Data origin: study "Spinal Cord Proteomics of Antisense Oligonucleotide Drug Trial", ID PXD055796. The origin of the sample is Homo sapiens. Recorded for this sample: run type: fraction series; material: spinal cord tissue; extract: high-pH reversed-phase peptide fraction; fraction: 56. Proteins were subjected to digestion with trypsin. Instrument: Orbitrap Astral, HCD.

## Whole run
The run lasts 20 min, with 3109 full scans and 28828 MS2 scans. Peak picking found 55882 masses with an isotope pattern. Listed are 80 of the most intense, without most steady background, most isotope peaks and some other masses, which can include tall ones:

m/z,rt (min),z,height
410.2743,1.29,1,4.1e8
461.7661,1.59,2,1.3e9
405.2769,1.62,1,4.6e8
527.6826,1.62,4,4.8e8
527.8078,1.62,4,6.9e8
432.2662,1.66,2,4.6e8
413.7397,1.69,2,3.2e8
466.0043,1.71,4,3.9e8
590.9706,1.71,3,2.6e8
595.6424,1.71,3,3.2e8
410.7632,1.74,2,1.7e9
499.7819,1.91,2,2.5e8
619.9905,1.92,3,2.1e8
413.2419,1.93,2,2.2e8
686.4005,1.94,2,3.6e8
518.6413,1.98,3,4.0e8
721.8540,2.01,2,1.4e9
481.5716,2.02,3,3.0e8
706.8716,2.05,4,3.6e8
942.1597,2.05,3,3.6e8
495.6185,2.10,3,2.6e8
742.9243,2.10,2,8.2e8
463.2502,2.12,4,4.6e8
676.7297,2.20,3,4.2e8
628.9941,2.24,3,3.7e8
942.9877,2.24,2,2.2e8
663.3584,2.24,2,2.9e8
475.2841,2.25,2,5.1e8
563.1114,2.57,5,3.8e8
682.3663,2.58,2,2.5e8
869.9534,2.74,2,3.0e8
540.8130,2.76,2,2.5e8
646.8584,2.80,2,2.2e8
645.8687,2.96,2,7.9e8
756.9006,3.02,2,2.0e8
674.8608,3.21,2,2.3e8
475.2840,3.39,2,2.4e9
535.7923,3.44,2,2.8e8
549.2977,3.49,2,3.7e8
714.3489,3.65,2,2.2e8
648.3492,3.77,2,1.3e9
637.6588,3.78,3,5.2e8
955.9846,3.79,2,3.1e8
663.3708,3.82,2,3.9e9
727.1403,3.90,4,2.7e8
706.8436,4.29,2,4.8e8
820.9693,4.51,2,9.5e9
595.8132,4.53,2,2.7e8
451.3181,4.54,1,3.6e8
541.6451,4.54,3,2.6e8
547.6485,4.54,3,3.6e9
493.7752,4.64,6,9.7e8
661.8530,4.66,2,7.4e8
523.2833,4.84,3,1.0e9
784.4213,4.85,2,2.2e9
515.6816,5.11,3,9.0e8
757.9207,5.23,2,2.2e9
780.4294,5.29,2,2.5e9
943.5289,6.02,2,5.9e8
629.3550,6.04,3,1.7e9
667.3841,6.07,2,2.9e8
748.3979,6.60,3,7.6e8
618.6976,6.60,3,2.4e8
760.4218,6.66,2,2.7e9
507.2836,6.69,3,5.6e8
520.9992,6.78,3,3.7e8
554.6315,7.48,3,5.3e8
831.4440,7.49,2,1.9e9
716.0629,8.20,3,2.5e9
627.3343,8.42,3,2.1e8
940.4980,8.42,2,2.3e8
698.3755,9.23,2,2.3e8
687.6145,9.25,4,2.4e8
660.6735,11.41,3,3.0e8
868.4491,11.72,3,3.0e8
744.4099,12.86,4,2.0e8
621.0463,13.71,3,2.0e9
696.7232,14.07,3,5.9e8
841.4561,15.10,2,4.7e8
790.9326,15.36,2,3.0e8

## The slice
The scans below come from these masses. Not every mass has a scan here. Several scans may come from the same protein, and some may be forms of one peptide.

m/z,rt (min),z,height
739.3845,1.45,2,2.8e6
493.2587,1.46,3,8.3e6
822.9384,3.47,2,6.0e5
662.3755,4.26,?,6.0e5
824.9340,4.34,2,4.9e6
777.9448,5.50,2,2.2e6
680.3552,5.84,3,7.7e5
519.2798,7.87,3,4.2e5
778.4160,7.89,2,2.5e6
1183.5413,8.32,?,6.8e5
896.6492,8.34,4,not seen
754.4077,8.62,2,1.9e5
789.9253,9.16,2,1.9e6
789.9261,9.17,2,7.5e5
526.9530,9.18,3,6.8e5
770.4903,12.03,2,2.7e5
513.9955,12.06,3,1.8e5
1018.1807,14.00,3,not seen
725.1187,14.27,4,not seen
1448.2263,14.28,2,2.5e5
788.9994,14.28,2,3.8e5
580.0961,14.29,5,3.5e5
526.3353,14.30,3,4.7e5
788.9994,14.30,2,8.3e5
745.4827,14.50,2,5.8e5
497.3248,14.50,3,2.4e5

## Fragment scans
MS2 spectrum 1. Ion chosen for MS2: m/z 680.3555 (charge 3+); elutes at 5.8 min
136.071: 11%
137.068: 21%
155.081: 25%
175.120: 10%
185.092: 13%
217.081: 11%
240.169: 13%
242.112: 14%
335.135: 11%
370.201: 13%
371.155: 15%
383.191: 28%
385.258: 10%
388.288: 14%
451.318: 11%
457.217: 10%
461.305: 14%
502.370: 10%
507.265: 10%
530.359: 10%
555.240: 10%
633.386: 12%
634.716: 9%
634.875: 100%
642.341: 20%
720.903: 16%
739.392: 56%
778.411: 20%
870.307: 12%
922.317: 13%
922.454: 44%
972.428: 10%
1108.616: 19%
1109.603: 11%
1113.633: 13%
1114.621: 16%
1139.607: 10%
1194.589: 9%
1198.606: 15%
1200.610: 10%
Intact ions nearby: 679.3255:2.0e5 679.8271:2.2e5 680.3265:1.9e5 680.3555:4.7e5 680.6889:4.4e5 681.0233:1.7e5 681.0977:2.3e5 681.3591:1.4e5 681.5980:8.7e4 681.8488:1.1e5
Ranked matches:
1. [+42.0106]-SSPGIDGDPK[+304.2071]PPC[+57.0215]LPR	very high
What each peak is:
136.071: 11% (?)
137.068: 21% (?)
155.081: 25% (?)
175.120: 10% (y_1)
185.092: 13% (?)
217.081: 11% (b_2)
240.169: 13% (?)
242.112: 14% (int. SPG)
335.135: 11% (?)
370.201: 13% (y_6²⁺)
371.155: 15% (b_4)
383.191: 28% (int. PGID)
385.258: 10% (y_3)
388.288: 14% (?)
451.318: 11% (?)
457.217: 10% (?)
461.305: 14% (?)
502.370: 10% (?)
507.265: 10% (?)
530.359: 10% (?)
555.240: 10% (int. PGIDGD)
633.386: 12% (?)
634.716: 9% (?)
634.875: 100% (y_8²⁺)
642.341: 20% (y_5)
720.903: 16% (y_10²⁺)
739.392: 56% (y_6)
778.411: 20% (y_11²⁺)
870.307: 12% (?)
922.317: 13% (?)
922.454: 44% (?)
972.428: 10% (?)
1108.616: 19% (?)
1109.603: 11% (?)
1113.633: 13% (?)
1114.621: 16% (?)
1139.607: 10% (?)
1194.589: 9% (?)
1198.606: 15% (?)
1200.610: 10% (?)

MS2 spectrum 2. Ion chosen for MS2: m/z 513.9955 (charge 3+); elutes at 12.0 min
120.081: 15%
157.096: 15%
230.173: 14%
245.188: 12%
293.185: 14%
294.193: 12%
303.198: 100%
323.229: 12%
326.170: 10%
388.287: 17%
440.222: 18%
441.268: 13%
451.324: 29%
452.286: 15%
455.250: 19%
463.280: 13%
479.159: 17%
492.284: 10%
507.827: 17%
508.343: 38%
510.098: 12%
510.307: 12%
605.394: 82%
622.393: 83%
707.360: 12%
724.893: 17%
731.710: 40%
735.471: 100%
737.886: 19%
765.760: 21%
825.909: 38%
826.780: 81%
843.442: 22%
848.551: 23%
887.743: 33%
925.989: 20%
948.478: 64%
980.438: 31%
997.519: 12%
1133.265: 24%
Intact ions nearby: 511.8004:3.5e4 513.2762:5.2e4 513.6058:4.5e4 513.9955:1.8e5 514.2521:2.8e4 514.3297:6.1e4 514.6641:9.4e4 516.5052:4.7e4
Ranked matches:
1. [+304.2071]-FGLLLSPGK[+304.2071]	very high
What each peak is:
120.081: 15% (imm F)
157.096: 15% (?)
230.173: 14% (?)
245.188: 12% (?)
293.185: 14% (?)
294.193: 12% (?)
303.198: 100% (y_3²⁺)
323.229: 12% (?)
326.170: 10% (?)
388.287: 17% (?)
440.222: 18% (?)
441.268: 13% (?)
451.324: 29% (y_1)
452.286: 15% (b_1)
455.250: 19% (?)
463.280: 13% (?)
479.159: 17% (?)
492.284: 10% (?)
507.827: 17% (y_7-NH3²⁺)
508.343: 38% (y_2)
510.098: 12% (?)
510.307: 12% (?)
605.394: 82% (y_3)
622.393: 83% (b_3)
707.360: 12% (?)
724.893: 17% (?)
731.710: 40% (?)
735.471: 100% (b_4)
737.886: 19% (?)
765.760: 21% (?)
825.909: 38% (?)
826.780: 81% (?)
843.442: 22% (?)
848.551: 23% (b_5)
887.743: 33% (?)
925.989: 20% (?)
948.478: 64% (?)
980.438: 31% (?)
997.519: 12% (?)
1133.265: 24% (?)

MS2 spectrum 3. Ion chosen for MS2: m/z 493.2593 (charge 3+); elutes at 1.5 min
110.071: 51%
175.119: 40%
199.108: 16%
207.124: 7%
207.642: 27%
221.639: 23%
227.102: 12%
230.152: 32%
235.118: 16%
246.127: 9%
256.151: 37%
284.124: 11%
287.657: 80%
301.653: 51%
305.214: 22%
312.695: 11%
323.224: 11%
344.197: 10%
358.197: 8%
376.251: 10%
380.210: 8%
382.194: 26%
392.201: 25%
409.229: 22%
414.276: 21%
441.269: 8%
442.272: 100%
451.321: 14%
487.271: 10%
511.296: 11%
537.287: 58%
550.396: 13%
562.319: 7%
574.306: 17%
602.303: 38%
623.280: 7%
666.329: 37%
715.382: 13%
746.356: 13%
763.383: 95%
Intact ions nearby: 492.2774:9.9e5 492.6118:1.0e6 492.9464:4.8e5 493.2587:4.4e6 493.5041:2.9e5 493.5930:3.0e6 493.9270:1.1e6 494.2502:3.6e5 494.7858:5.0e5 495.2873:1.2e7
Ranked matches:
1. [+304.2071]-HC[+57.0215]LPEGAPHR	very high
What each peak is:
110.071: 51% (imm H)
175.119: 40% (y_1)
199.108: 16% (int. PE-CO)
207.124: 7% (int. PH-CO)
207.642: 27% (?)
221.639: 23% (b_1²⁺)
227.102: 12% (int. PE)
230.152: 32% (?)
235.118: 16% (int. PH)
246.127: 9% (?)
256.151: 37% (?)
284.124: 11% (int. PEG)
287.657: 80% (?)
301.653: 51% (b_2²⁺)
305.214: 22% (cleaved tag)
312.695: 11% (?)
323.224: 11% (?)
344.197: 10% (?)
358.197: 8% (b_3²⁺)
376.251: 10% (?)
380.210: 8% (?)
382.194: 26% (y_7²⁺)
392.201: 25% (y_3-NH3)
409.229: 22% (y_3)
414.276: 21% (a_1)
441.269: 8% (?)
442.272: 100% (b_1)
451.321: 14% (?)
487.271: 10% (?)
511.296: 11% (?)
537.287: 58% (y_5)
550.396: 13% (?)
562.319: 7% (?)
574.306: 17% (a_2)
602.303: 38% (b_2)
623.280: 7% (?)
666.329: 37% (y_6)
715.382: 13% (b_3)
746.356: 13% (y_7-NH3)
763.383: 95% (y_7)

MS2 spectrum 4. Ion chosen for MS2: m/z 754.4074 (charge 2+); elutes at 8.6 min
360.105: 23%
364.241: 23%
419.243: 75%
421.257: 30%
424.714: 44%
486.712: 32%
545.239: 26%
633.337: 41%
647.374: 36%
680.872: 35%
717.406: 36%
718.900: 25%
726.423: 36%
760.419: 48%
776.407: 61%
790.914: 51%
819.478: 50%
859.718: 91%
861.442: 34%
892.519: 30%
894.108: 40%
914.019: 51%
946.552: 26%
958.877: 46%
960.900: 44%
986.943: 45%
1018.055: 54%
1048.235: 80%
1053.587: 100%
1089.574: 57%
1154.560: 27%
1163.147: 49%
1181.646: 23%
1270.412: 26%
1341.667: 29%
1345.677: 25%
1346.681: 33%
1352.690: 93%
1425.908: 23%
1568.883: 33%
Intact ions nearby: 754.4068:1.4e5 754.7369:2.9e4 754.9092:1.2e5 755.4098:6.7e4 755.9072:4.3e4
Ranked matches:
1. [+304.2071]-QVDEVVDIMR	low
What each peak is:
360.105: 23% (?)
364.241: 23% (?)
419.243: 75% (y_3)
421.257: 30% (?)
424.714: 44% (?)
486.712: 32% (?)
545.239: 26% (?)
633.337: 41% (y_5)
647.374: 36% (b_3)
680.872: 35% (?)
717.406: 36% (?)
718.900: 25% (?)
726.423: 36% (?)
760.419: 48% (?)
776.407: 61% (b_4)
790.914: 51% (?)
819.478: 50% (?)
859.718: 91% (?)
861.442: 34% (y_7)
892.519: 30% (?)
894.108: 40% (?)
914.019: 51% (?)
946.552: 26% (?)
958.877: 46% (?)
960.900: 44% (?)
986.943: 45% (?)
1018.055: 54% (?)
1048.235: 80% (?)
1053.587: 100% (?)
1089.574: 57% (b_7)
1154.560: 27% (?)
1163.147: 49% (?)
1181.646: 23% (?)
1270.412: 26% (?)
1341.667: 29% (?)
1345.677: 25% (?)
1346.681: 33% (?)
1352.690: 93% (?)
1425.908: 23% (?)
1568.883: 33% (?)

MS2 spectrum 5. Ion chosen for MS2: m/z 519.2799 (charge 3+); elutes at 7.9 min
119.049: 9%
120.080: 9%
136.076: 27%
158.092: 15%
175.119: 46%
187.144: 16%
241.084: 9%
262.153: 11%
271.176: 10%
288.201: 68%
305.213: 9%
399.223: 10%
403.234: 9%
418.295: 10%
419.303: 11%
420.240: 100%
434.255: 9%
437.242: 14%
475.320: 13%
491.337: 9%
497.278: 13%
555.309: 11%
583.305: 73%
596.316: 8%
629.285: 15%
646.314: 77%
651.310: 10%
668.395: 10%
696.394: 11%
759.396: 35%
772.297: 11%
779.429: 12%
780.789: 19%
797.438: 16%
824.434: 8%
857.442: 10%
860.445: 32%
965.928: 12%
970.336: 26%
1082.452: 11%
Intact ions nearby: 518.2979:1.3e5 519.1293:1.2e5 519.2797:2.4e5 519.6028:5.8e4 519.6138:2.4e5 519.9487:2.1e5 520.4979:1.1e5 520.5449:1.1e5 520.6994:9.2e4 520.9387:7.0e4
Ranked matches:
1. [+304.2071]-DYLTLNEDLR	very high
What each peak is:
119.049: 9% (?)
120.080: 9% (?)
136.076: 27% (imm Y)
158.092: 15% (y_1-NH3)
175.119: 46% (y_1)
187.144: 16% (?)
241.084: 9% (?)
262.153: 11% (?)
271.176: 10% (y_2-NH3)
288.201: 68% (y_2)
305.213: 9% (cleaved tag)
399.223: 10% (?)
403.234: 9% (y_3)
418.295: 10% (?)
419.303: 11% (?)
420.240: 100% (b_1)
434.255: 9% (?)
437.242: 14% (?)
475.320: 13% (?)
491.337: 9% (?)
497.278: 13% (?)
555.309: 11% (a_2)
583.305: 73% (b_2)
596.316: 8% (?)
629.285: 15% (y_5-NH3)
646.314: 77% (y_5)
651.310: 10% (?)
668.395: 10% (a_3)
696.394: 11% (b_3)
759.396: 35% (y_6)
772.297: 11% (?)
779.429: 12% (b_4-H2O)
780.789: 19% (?)
797.438: 16% (b_4)
824.434: 8% (?)
857.442: 10% (?)
860.445: 32% (y_7)
965.928: 12% (?)
970.336: 26% (?)
1082.452: 11% (?)

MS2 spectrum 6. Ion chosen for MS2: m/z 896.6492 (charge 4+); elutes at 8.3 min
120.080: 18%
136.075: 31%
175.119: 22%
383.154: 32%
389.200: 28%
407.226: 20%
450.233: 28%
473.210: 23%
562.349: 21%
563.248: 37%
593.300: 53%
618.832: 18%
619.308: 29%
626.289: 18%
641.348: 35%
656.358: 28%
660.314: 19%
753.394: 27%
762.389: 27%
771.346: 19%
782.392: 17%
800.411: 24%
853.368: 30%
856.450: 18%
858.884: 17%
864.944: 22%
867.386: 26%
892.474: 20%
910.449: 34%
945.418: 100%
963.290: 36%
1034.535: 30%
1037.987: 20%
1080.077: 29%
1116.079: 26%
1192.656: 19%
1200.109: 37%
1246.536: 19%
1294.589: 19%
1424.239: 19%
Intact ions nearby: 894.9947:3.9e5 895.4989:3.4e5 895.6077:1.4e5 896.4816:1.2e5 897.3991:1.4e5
Ranked matches:
1. [+304.2071]-C[+57.0215]QPGYYGDGFQC[+57.0215]IPDSTSSLTPC[+57.0215]EQQQR	low
What each peak is:
120.080: 18% (imm F)
136.075: 31% (imm Y)
175.119: 22% (y_1)
383.154: 32% (?)
389.200: 28% (int. TSSL)
407.226: 20% (?)
450.233: 28% (?)
473.210: 23% (y_7²⁺)
562.349: 21% (?)
563.248: 37% (?)
593.300: 53% (b_2)
618.832: 18% (?)
619.308: 29% (?)
626.289: 18% (?)
641.348: 35% (?)
656.358: 28% (?)
660.314: 19% (?)
753.394: 27% (?)
762.389: 27% (?)
771.346: 19% (?)
782.392: 17% (?)
800.411: 24% (?)
853.368: 30% (?)
856.450: 18% (?)
858.884: 17% (y_15-NH3²⁺)
864.944: 22% (?)
867.386: 26% (y_15²⁺)
892.474: 20% (?)
910.449: 34% (b_5)
945.418: 100% (y_7)
963.290: 36% (?)
1034.535: 30% (?)
1037.987: 20% (?)
1080.077: 29% (?)
1116.079: 26% (?)
1192.656: 19% (?)
1200.109: 37% (?)
1246.536: 19% (?)
1294.589: 19% (?)
1424.239: 19% (?)

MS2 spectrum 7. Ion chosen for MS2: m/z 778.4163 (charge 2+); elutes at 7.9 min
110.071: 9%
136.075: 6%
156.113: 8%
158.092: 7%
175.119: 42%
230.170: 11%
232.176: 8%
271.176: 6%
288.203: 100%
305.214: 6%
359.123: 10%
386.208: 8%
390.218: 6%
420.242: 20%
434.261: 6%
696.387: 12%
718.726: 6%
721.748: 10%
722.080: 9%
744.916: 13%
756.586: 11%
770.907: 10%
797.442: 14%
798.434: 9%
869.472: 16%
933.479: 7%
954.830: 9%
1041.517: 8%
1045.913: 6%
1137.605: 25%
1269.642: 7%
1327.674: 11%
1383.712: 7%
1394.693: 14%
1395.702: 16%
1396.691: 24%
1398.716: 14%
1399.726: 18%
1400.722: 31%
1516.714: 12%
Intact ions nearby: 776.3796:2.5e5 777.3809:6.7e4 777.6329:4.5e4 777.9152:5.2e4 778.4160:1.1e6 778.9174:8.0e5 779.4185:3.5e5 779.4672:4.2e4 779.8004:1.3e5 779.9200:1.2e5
The same neutral mass as scan 5, at another charge and at about the same time. Shared peaks include scan 5's b_1, b_3, b_4, y_1 and y_2.
Ranked matches:
1. [+304.2071]-DYLTLNEDLR	very high
What each peak is:
110.071: 9% (?)
136.075: 6% (imm Y)
156.113: 8% (?)
158.092: 7% (y_1-NH3)
175.119: 42% (y_1)
230.170: 11% (?)
232.176: 8% (?)
271.176: 6% (y_2-NH3)
288.203: 100% (y_2)
305.214: 6% (cleaved tag)
359.123: 10% (int. NED)
386.208: 8% (y_3-NH3)
390.218: 6% (?)
420.242: 20% (b_1)
434.261: 6% (?)
696.387: 12% (b_3)
718.726: 6% (?)
721.748: 10% (?)
722.080: 9% (?)
744.916: 13% (?)
756.586: 11% (?)
770.907: 10% (?)
797.442: 14% (b_4)
798.434: 9% (?)
869.472: 16% (?)
933.479: 7% (?)
954.830: 9% (?)
1041.517: 8% (?)
1045.913: 6% (?)
1137.605: 25% (?)
1269.642: 7% (?)
1327.674: 11% (?)
1383.712: 7% (?)
1394.693: 14% (?)
1395.702: 16% (?)
1396.691: 24% (?)
1398.716: 14% (?)
1399.726: 18% (?)
1400.722: 31% (?)
1516.714: 12% (?)

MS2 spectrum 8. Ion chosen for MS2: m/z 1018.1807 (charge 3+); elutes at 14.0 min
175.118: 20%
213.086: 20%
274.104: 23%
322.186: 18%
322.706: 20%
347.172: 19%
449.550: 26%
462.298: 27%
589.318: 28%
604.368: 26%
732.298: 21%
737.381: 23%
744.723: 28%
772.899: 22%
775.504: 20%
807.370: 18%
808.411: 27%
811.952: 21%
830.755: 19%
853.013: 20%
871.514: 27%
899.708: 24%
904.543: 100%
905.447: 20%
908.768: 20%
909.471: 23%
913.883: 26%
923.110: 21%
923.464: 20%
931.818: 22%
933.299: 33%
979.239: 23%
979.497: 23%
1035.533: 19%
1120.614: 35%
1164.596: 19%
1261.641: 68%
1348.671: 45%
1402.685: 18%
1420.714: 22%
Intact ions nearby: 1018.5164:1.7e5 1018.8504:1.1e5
Ranked matches:
1. [+304.2071]-R[+0.9840]LSLESEGAGEGAAASPELSALEEAFR	low
What each peak is:
175.118: 20% (y_1)
213.086: 20% (?)
274.104: 23% (int. SEG)
322.186: 18% (y_2)
322.706: 20% (b_3-H2O²⁺)
347.172: 19% (?)
449.550: 26% (?)
462.298: 27% (b_1)
589.318: 28% (b_8²⁺)
604.368: 26% (?)
732.298: 21% (?)
737.381: 23% (b_12-H2O²⁺)
744.723: 28% (?)
772.899: 22% (b_13-H2O²⁺)
775.504: 20% (b_4)
807.370: 18% (?)
808.411: 27% (b_14-H2O²⁺)
811.952: 21% (?)
830.755: 19% (?)
853.013: 20% (?)
871.514: 27% (?)
899.708: 24% (?)
904.543: 100% (b_5)
905.447: 20% (y_8-NH3)
908.768: 20% (?)
909.471: 23% (?)
913.883: 26% (?)
923.110: 21% (?)
923.464: 20% (?)
931.818: 22% (?)
933.299: 33% (?)
979.239: 23% (?)
979.497: 23% (?)
1035.533: 19% (y_9)
1120.614: 35% (b_7)
1164.596: 19% (y_10)
1261.641: 68% (y_11)
1348.671: 45% (y_12)
1402.685: 18% (y_13-NH3)
1420.714: 22% (?)

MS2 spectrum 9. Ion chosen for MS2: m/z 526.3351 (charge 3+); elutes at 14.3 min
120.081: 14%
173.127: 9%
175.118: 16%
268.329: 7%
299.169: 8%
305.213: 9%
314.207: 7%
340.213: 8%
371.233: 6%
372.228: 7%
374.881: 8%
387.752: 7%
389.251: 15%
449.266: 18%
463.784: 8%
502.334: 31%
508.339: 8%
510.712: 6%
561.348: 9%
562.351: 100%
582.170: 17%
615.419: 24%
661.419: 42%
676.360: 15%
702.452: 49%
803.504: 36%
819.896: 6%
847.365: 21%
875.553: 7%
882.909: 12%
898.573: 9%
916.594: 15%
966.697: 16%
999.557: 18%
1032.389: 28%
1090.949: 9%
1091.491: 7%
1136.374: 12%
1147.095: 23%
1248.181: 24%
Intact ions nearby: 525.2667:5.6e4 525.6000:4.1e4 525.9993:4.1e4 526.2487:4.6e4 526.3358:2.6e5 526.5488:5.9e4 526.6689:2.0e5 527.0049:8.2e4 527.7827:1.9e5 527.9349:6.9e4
Ranked matches:
1. [+304.2071]-SGLVLTSILTLR	very high
What each peak is:
120.081: 14% (?)
173.127: 9% (?)
175.118: 16% (y_1)
268.329: 7% (?)
299.169: 8% (?)
305.213: 9% (cleaved tag)
314.207: 7% (int. VLT)
340.213: 8% (?)
371.233: 6% (?)
372.228: 7% (y_3-NH3)
374.881: 8% (?)
387.752: 7% (?)
389.251: 15% (y_3)
449.266: 18% (b_2)
463.784: 8% (?)
502.334: 31% (y_4)
508.339: 8% (?)
510.712: 6% (?)
561.348: 9% (?)
562.351: 100% (b_3)
582.170: 17% (?)
615.419: 24% (y_5)
661.419: 42% (b_4)
676.360: 15% (?)
702.452: 49% (y_6)
803.504: 36% (y_7)
819.896: 6% (?)
847.365: 21% (?)
875.553: 7% (b_6)
882.909: 12% (?)
898.573: 9% (y_8-H2O)
916.594: 15% (?)
966.697: 16% (?)
999.557: 18% (?)
1032.389: 28% (?)
1090.949: 9% (?)
1091.491: 7% (?)
1136.374: 12% (?)
1147.095: 23% (?)
1248.181: 24% (?)

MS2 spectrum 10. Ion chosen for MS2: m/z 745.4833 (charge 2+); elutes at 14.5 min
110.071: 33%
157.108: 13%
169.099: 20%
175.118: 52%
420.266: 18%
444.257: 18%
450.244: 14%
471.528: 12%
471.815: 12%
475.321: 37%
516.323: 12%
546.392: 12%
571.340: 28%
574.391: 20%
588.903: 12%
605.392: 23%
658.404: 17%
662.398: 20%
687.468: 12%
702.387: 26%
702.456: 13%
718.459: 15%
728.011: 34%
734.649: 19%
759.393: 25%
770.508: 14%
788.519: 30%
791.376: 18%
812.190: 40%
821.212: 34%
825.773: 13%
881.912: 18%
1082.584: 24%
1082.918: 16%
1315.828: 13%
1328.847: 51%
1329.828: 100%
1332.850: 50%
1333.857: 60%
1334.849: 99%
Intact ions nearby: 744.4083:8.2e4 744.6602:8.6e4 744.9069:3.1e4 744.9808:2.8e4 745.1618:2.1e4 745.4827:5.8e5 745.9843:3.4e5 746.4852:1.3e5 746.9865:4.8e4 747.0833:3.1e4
Compared with scan 9, the neutral mass is about 87.03 Da lighter. The peaks in common include scan 9's y_1 and y_6. Moved by the same mass: that scan's b_3 to 475.321 (b_2 here), b_4 to 574.391 (b_3 here), b_6 to 788.519 (b_5 here).
Ranked matches:
1. [+304.2071]-GLVLTSILTLR	very high
What each peak is:
110.071: 33% (?)
157.108: 13% (y_1-H2O)
169.099: 20% (?)
175.118: 52% (y_1)
420.266: 18% (?)
444.257: 18% (?)
450.244: 14% (?)
471.528: 12% (?)
471.815: 12% (?)
475.321: 37% (b_2)
516.323: 12% (?)
546.392: 12% (a_3)
571.340: 28% (?)
574.391: 20% (b_3)
588.903: 12% (?)
605.392: 23% (?)
658.404: 17% (?)
662.398: 20% (?)
687.468: 12% (b_4)
702.387: 26% (?)
702.456: 13% (y_6)
718.459: 15% (?)
728.011: 34% (?)
734.649: 19% (?)
759.393: 25% (?)
770.508: 14% (b_5-H2O)
788.519: 30% (b_5)
791.376: 18% (?)
812.190: 40% (?)
821.212: 34% (?)
825.773: 13% (?)
881.912: 18% (?)
1082.584: 24% (?)
1082.918: 16% (?)
1315.828: 13% (b_10)
1328.847: 51% (?)
1329.828: 100% (?)
1332.850: 50% (?)
1333.857: 60% (?)
1334.849: 99% (?)

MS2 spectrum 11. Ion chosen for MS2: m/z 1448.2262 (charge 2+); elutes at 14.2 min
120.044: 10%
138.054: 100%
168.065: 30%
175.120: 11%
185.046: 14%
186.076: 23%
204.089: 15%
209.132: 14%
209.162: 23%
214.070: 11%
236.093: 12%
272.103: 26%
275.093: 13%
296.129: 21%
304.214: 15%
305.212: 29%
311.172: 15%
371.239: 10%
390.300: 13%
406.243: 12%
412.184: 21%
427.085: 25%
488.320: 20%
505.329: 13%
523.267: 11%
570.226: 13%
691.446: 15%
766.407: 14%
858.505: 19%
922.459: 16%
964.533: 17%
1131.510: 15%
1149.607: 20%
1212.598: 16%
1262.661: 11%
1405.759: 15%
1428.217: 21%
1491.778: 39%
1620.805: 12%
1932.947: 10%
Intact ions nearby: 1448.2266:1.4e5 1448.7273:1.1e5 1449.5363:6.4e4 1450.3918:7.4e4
Ranked matches:
1. [+304.2071]-LSLESEGAGEGAAASPELSALEEAFR	low
What each peak is:
120.044: 10% (?)
138.054: 100% (?)
168.065: 30% (?)
175.120: 11% (y_1)
185.046: 14% (?)
186.076: 23% (?)
204.089: 15% (?)
209.132: 14% (?)
209.162: 23% (?)
214.070: 11% (?)
236.093: 12% (?)
272.103: 26% (?)
275.093: 13% (?)
296.129: 21% (?)
304.214: 15% (?)
305.212: 29% (cleaved tag)
311.172: 15% (?)
371.239: 10% (?)
390.300: 13% (a_1)
406.243: 12% (?)
412.184: 21% (?)
427.085: 25% (?)
488.320: 20% (?)
505.329: 13% (b_2)
523.267: 11% (?)
570.226: 13% (?)
691.446: 15% (?)
766.407: 14% (?)
858.505: 19% (?)
922.459: 16% (y_8)
964.533: 17% (?)
1131.510: 15% (?)
1149.607: 20% (?)
1212.598: 16% (?)
1262.661: 11% (?)
1405.759: 15% (?)
1428.217: 21% (?)
1491.778: 39% (?)
1620.805: 12% (?)
1932.947: 10% (y_20)

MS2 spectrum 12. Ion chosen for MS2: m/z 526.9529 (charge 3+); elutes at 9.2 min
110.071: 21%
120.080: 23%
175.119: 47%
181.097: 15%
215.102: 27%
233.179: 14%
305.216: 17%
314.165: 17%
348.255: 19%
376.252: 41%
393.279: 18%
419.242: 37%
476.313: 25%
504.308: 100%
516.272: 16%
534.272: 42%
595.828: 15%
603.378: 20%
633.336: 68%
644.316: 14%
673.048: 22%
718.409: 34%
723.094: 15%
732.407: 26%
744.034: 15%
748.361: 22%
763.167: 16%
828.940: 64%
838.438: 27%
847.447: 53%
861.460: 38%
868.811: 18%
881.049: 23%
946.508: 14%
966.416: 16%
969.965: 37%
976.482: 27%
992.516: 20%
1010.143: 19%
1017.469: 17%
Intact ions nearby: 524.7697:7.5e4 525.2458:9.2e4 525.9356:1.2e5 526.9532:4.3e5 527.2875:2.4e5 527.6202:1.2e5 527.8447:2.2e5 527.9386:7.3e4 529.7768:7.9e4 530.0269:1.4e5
Ranked matches:
1. [+304.2071]-AQVDEVVDIMR	very high
What each peak is:
110.071: 21% (?)
120.080: 23% (?)
175.119: 47% (y_1)
181.097: 15% (?)
215.102: 27% (int. VD)
233.179: 14% (?)
305.216: 17% (cleaved tag)
314.165: 17% (?)
348.255: 19% (a_1)
376.252: 41% (b_1)
393.279: 18% (?)
419.242: 37% (y_3)
476.313: 25% (a_2)
504.308: 100% (b_2)
516.272: 16% (?)
534.272: 42% (y_4)
595.828: 15% (?)
603.378: 20% (b_3)
633.336: 68% (y_5)
644.316: 14% (?)
673.048: 22% (?)
718.409: 34% (b_4)
723.094: 15% (?)
732.407: 26% (y_6)
744.034: 15% (?)
748.361: 22% (?)
763.167: 16% (?)
828.940: 64% (?)
838.438: 27% (?)
847.447: 53% (b_5)
861.460: 38% (y_7)
868.811: 18% (?)
881.049: 23% (?)
946.508: 14% (b_6)
966.416: 16% (?)
969.965: 37% (?)
976.482: 27% (y_8)
992.516: 20% (?)
1010.143: 19% (?)
1017.469: 17% (?)

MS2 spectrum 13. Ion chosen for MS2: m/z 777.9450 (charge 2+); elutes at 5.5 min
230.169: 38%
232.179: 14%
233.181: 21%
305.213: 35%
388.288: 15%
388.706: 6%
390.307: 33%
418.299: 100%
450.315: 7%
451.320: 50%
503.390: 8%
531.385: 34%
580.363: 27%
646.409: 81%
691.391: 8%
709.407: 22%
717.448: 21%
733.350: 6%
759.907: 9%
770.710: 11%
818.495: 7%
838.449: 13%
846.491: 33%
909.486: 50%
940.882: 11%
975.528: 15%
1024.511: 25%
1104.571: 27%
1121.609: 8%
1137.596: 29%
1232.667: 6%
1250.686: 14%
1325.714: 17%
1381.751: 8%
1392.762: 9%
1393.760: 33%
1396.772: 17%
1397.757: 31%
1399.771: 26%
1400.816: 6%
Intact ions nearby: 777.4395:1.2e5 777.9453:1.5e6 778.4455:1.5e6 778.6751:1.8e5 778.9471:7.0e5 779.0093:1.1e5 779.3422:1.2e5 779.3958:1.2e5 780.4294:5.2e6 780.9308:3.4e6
Ranked matches:
1. [+304.2071]-LIDAEEEK[+304.2071]	very high
What each peak is:
230.169: 38% (?)
232.179: 14% (?)
233.181: 21% (?)
305.213: 35% (cleaved tag)
388.288: 15% (?)
388.706: 6% (?)
390.307: 33% (a_1)
418.299: 100% (b_1)
450.315: 7% (?)
451.320: 50% (y_1)
503.390: 8% (a_2)
531.385: 34% (b_2)
580.363: 27% (y_2)
646.409: 81% (b_3)
691.391: 8% (y_3-H2O)
709.407: 22% (y_3)
717.448: 21% (b_4)
733.350: 6% (?)
759.907: 9% (?)
770.710: 11% (?)
818.495: 7% (a_5)
838.449: 13% (y_4)
846.491: 33% (b_5)
909.486: 50% (y_5)
940.882: 11% (?)
975.528: 15% (b_6)
1024.511: 25% (y_6)
1104.571: 27% (b_7)
1121.609: 8% (?)
1137.596: 29% (y_7)
1232.667: 6% (?)
1250.686: 14% (?)
1325.714: 17% (?)
1381.751: 8% (?)
1392.762: 9% (?)
1393.760: 33% (?)
1396.772: 17% (?)
1397.757: 31% (?)
1399.771: 26% (?)
1400.816: 6% (?)

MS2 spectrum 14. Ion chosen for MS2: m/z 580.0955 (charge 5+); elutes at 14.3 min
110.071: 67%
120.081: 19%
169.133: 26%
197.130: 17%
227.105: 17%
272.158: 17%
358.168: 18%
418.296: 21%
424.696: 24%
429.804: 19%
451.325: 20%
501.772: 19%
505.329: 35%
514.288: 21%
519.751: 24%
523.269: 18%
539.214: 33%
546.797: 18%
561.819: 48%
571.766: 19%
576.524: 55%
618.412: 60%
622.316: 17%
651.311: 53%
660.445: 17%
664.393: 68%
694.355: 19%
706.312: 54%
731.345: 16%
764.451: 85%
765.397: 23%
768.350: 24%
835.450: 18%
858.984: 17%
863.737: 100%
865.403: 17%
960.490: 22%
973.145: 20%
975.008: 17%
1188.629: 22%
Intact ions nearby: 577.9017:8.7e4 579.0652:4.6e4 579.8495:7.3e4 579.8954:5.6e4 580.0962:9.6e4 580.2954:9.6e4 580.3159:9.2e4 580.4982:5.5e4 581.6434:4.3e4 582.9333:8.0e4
Ranked matches:
1. [+304.2071]-LSLESEGAGEGAAASPELSALEEAFR isolated at M+1	low
What each peak is:
110.071: 67% (?)
120.081: 19% (imm F)
169.133: 26% (?)
197.130: 17% (?)
227.105: 17% (?)
272.158: 17% (?)
358.168: 18% (?)
418.296: 21% (b_1)
424.696: 24% (?)
429.804: 19% (?)
451.325: 20% (?)
501.772: 19% (?)
505.329: 35% (b_2)
514.288: 21% (?)
519.751: 24% (?)
523.269: 18% (?)
539.214: 33% (?)
546.797: 18% (?)
561.819: 48% (?)
571.766: 19% (?)
576.524: 55% (?)
618.412: 60% (b_3)
622.316: 17% (y_11-H2O²⁺)
651.311: 53% (y_5)
660.445: 17% (?)
664.393: 68% (?)
694.355: 19% (?)
706.312: 54% (?)
731.345: 16% (?)
764.451: 85% (?)
765.397: 23% (?)
768.350: 24% (?)
835.450: 18% (?)
858.984: 17% (?)
863.737: 100% (?)
865.403: 17% (?)
960.490: 22% (?)
973.145: 20% (?)
975.008: 17% (?)
1188.629: 22% (?)

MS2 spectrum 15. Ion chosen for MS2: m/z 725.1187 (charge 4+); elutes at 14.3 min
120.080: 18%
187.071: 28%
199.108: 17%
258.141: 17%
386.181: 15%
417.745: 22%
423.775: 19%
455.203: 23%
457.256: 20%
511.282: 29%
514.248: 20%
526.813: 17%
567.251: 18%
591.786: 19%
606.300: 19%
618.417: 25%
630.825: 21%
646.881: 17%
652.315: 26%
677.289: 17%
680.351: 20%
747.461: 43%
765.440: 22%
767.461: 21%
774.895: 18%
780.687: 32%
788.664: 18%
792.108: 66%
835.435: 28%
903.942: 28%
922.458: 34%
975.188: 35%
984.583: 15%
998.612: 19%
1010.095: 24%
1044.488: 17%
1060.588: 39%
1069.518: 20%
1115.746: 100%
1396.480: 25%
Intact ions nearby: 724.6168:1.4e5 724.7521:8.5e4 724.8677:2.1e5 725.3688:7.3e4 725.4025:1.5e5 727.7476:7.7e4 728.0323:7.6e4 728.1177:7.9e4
Ranked matches:
1. [+304.2071]-LSLESEGAGEGAAASPELSALEEAFR isolated at M+2	low
What each peak is:
120.080: 18% (imm F)
187.071: 28% (?)
199.108: 17% (?)
258.141: 17% (?)
386.181: 15% (?)
417.745: 22% (?)
423.775: 19% (?)
455.203: 23% (?)
457.256: 20% (?)
511.282: 29% (?)
514.248: 20% (?)
526.813: 17% (?)
567.251: 18% (?)
591.786: 19% (?)
606.300: 19% (?)
618.417: 25% (b_3)
630.825: 21% (?)
646.881: 17% (?)
652.315: 26% (?)
677.289: 17% (?)
680.351: 20% (?)
747.461: 43% (b_4)
765.440: 22% (?)
767.461: 21% (?)
774.895: 18% (?)
780.687: 32% (?)
788.664: 18% (?)
792.108: 66% (?)
835.435: 28% (y_7)
903.942: 28% (?)
922.458: 34% (y_8)
975.188: 35% (?)
984.583: 15% (?)
998.612: 19% (?)
1010.095: 24% (?)
1044.488: 17% (?)
1060.588: 39% (?)
1069.518: 20% (?)
1115.746: 100% (?)
1396.480: 25% (?)

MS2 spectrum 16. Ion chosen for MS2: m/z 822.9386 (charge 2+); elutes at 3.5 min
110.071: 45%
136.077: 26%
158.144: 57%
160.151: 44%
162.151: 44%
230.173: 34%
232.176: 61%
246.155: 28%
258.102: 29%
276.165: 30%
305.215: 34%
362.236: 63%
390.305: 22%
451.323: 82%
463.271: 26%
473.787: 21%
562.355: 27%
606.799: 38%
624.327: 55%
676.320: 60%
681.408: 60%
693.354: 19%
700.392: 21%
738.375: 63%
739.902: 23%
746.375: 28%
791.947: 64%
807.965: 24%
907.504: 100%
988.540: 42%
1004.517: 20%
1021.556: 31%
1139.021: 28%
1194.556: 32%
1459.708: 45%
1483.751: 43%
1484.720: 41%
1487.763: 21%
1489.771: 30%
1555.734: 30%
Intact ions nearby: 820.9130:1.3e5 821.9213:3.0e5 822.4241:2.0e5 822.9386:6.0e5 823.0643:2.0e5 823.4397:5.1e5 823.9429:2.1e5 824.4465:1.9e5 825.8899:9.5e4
Ranked matches:
1. [+304.2071]-GFDNPETEK[+304.2071]	very high
What each peak is:
110.071: 45% (?)
136.077: 26% (?)
158.144: 57% (?)
160.151: 44% (?)
162.151: 44% (?)
230.173: 34% (?)
232.176: 61% (?)
246.155: 28% (?)
258.102: 29% (?)
276.165: 30% (?)
305.215: 34% (cleaved tag)
362.236: 63% (b_1)
390.305: 22% (?)
451.323: 82% (y_1)
463.271: 26% (?)
473.787: 21% (?)
562.355: 27% (y_2-H2O)
606.799: 38% (?)
624.327: 55% (b_3)
676.320: 60% (?)
681.408: 60% (y_3)
693.354: 19% (?)
700.392: 21% (?)
738.375: 63% (b_4)
739.902: 23% (?)
746.375: 28% (?)
791.947: 64% (?)
807.965: 24% (?)
907.504: 100% (y_5)
988.540: 42% (?)
1004.517: 20% (y_6-NH3)
1021.556: 31% (y_6)
1139.021: 28% (?)
1194.556: 32% (b_8)
1459.708: 45% (?)
1483.751: 43% (?)
1484.720: 41% (?)
1487.763: 21% (?)
1489.771: 30% (?)
1555.734: 30% (?)

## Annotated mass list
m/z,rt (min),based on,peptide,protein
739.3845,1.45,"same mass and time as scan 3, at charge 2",[+304.2071]-HC[+57.0215]LPEGAPHR,NID2
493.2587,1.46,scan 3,[+304.2071]-HC[+57.0215]LPEGAPHR,NID2
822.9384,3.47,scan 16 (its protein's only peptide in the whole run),[+304.2071]-GFDNPETEK[+304.2071],KIAA1671 (rests on one peptide)
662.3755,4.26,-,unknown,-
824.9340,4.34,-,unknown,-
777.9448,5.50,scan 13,[+304.2071]-LIDAEEEK[+304.2071],RABGAP1
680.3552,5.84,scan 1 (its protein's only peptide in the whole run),[+42.0106]-SSPGIDGDPK[+304.2071]PPC[+57.0215]LPR,FBXL16 (rests on one peptide)
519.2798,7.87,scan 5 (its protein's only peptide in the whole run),[+304.2071]-DYLTLNEDLR,HLA-E (rests on one peptide)
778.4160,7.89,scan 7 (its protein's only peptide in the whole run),[+304.2071]-DYLTLNEDLR,HLA-E (rests on one peptide)
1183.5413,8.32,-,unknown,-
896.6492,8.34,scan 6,[+304.2071]-C[+57.0215]QPGYYGDGFQC[+57.0215]IPDSTSSLTPC[+57.0215]EQQQR (uncertain),"NID2, if the peptide is right"
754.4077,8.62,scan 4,[+304.2071]-QVDEVVDIMR (uncertain),"VAMP2 (or a close relative), if the peptide is right"
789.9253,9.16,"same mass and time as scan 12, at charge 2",[+304.2071]-AQVDEVVDIMR,VAMP2
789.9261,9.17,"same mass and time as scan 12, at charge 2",[+304.2071]-AQVDEVVDIMR,VAMP2
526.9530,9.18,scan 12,[+304.2071]-AQVDEVVDIMR,VAMP2
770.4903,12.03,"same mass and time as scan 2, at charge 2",[+304.2071]-FGLLLSPGK[+304.2071],RABGAP1
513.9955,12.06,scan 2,[+304.2071]-FGLLLSPGK[+304.2071],RABGAP1
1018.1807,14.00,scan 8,[+304.2071]-R[+0.9840]LSLESEGAGEGAAASPELSALEEAFR (only a guess),"TPPP, if the peptide is right"
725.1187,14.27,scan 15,[+304.2071]-LSLESEGAGEGAAASPELSALEEAFR isolated at M+2 (uncertain),"TPPP, if the peptide is right"
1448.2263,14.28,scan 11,[+304.2071]-LSLESEGAGEGAAASPELSALEEAFR (uncertain),"TPPP, if the peptide is right"
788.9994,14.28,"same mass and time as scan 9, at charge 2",[+304.2071]-SGLVLTSILTLR,MAG
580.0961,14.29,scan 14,[+304.2071]-LSLESEGAGEGAAASPELSALEEAFR isolated at M+1 (uncertain),"TPPP, if the peptide is right"
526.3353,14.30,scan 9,[+304.2071]-SGLVLTSILTLR,MAG
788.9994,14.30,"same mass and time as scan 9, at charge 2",[+304.2071]-SGLVLTSILTLR,MAG
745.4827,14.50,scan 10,[+304.2071]-GLVLTSILTLR,MAG
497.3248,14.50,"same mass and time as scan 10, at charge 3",[+304.2071]-GLVLTSILTLR,MAG

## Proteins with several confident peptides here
- Scans 2 and 13: 2 peptides of Rab GTPase-activating protein 1 (RABGAP1, Q9Y3P9). These scans cover residues 347-355 and 895-902 of its 1069 residues.
- Scans 9 and 10: 2 peptides of Myelin-associated glycoprotein (MAG, P20916). These scans cover residues 466-477 of its 626 residues.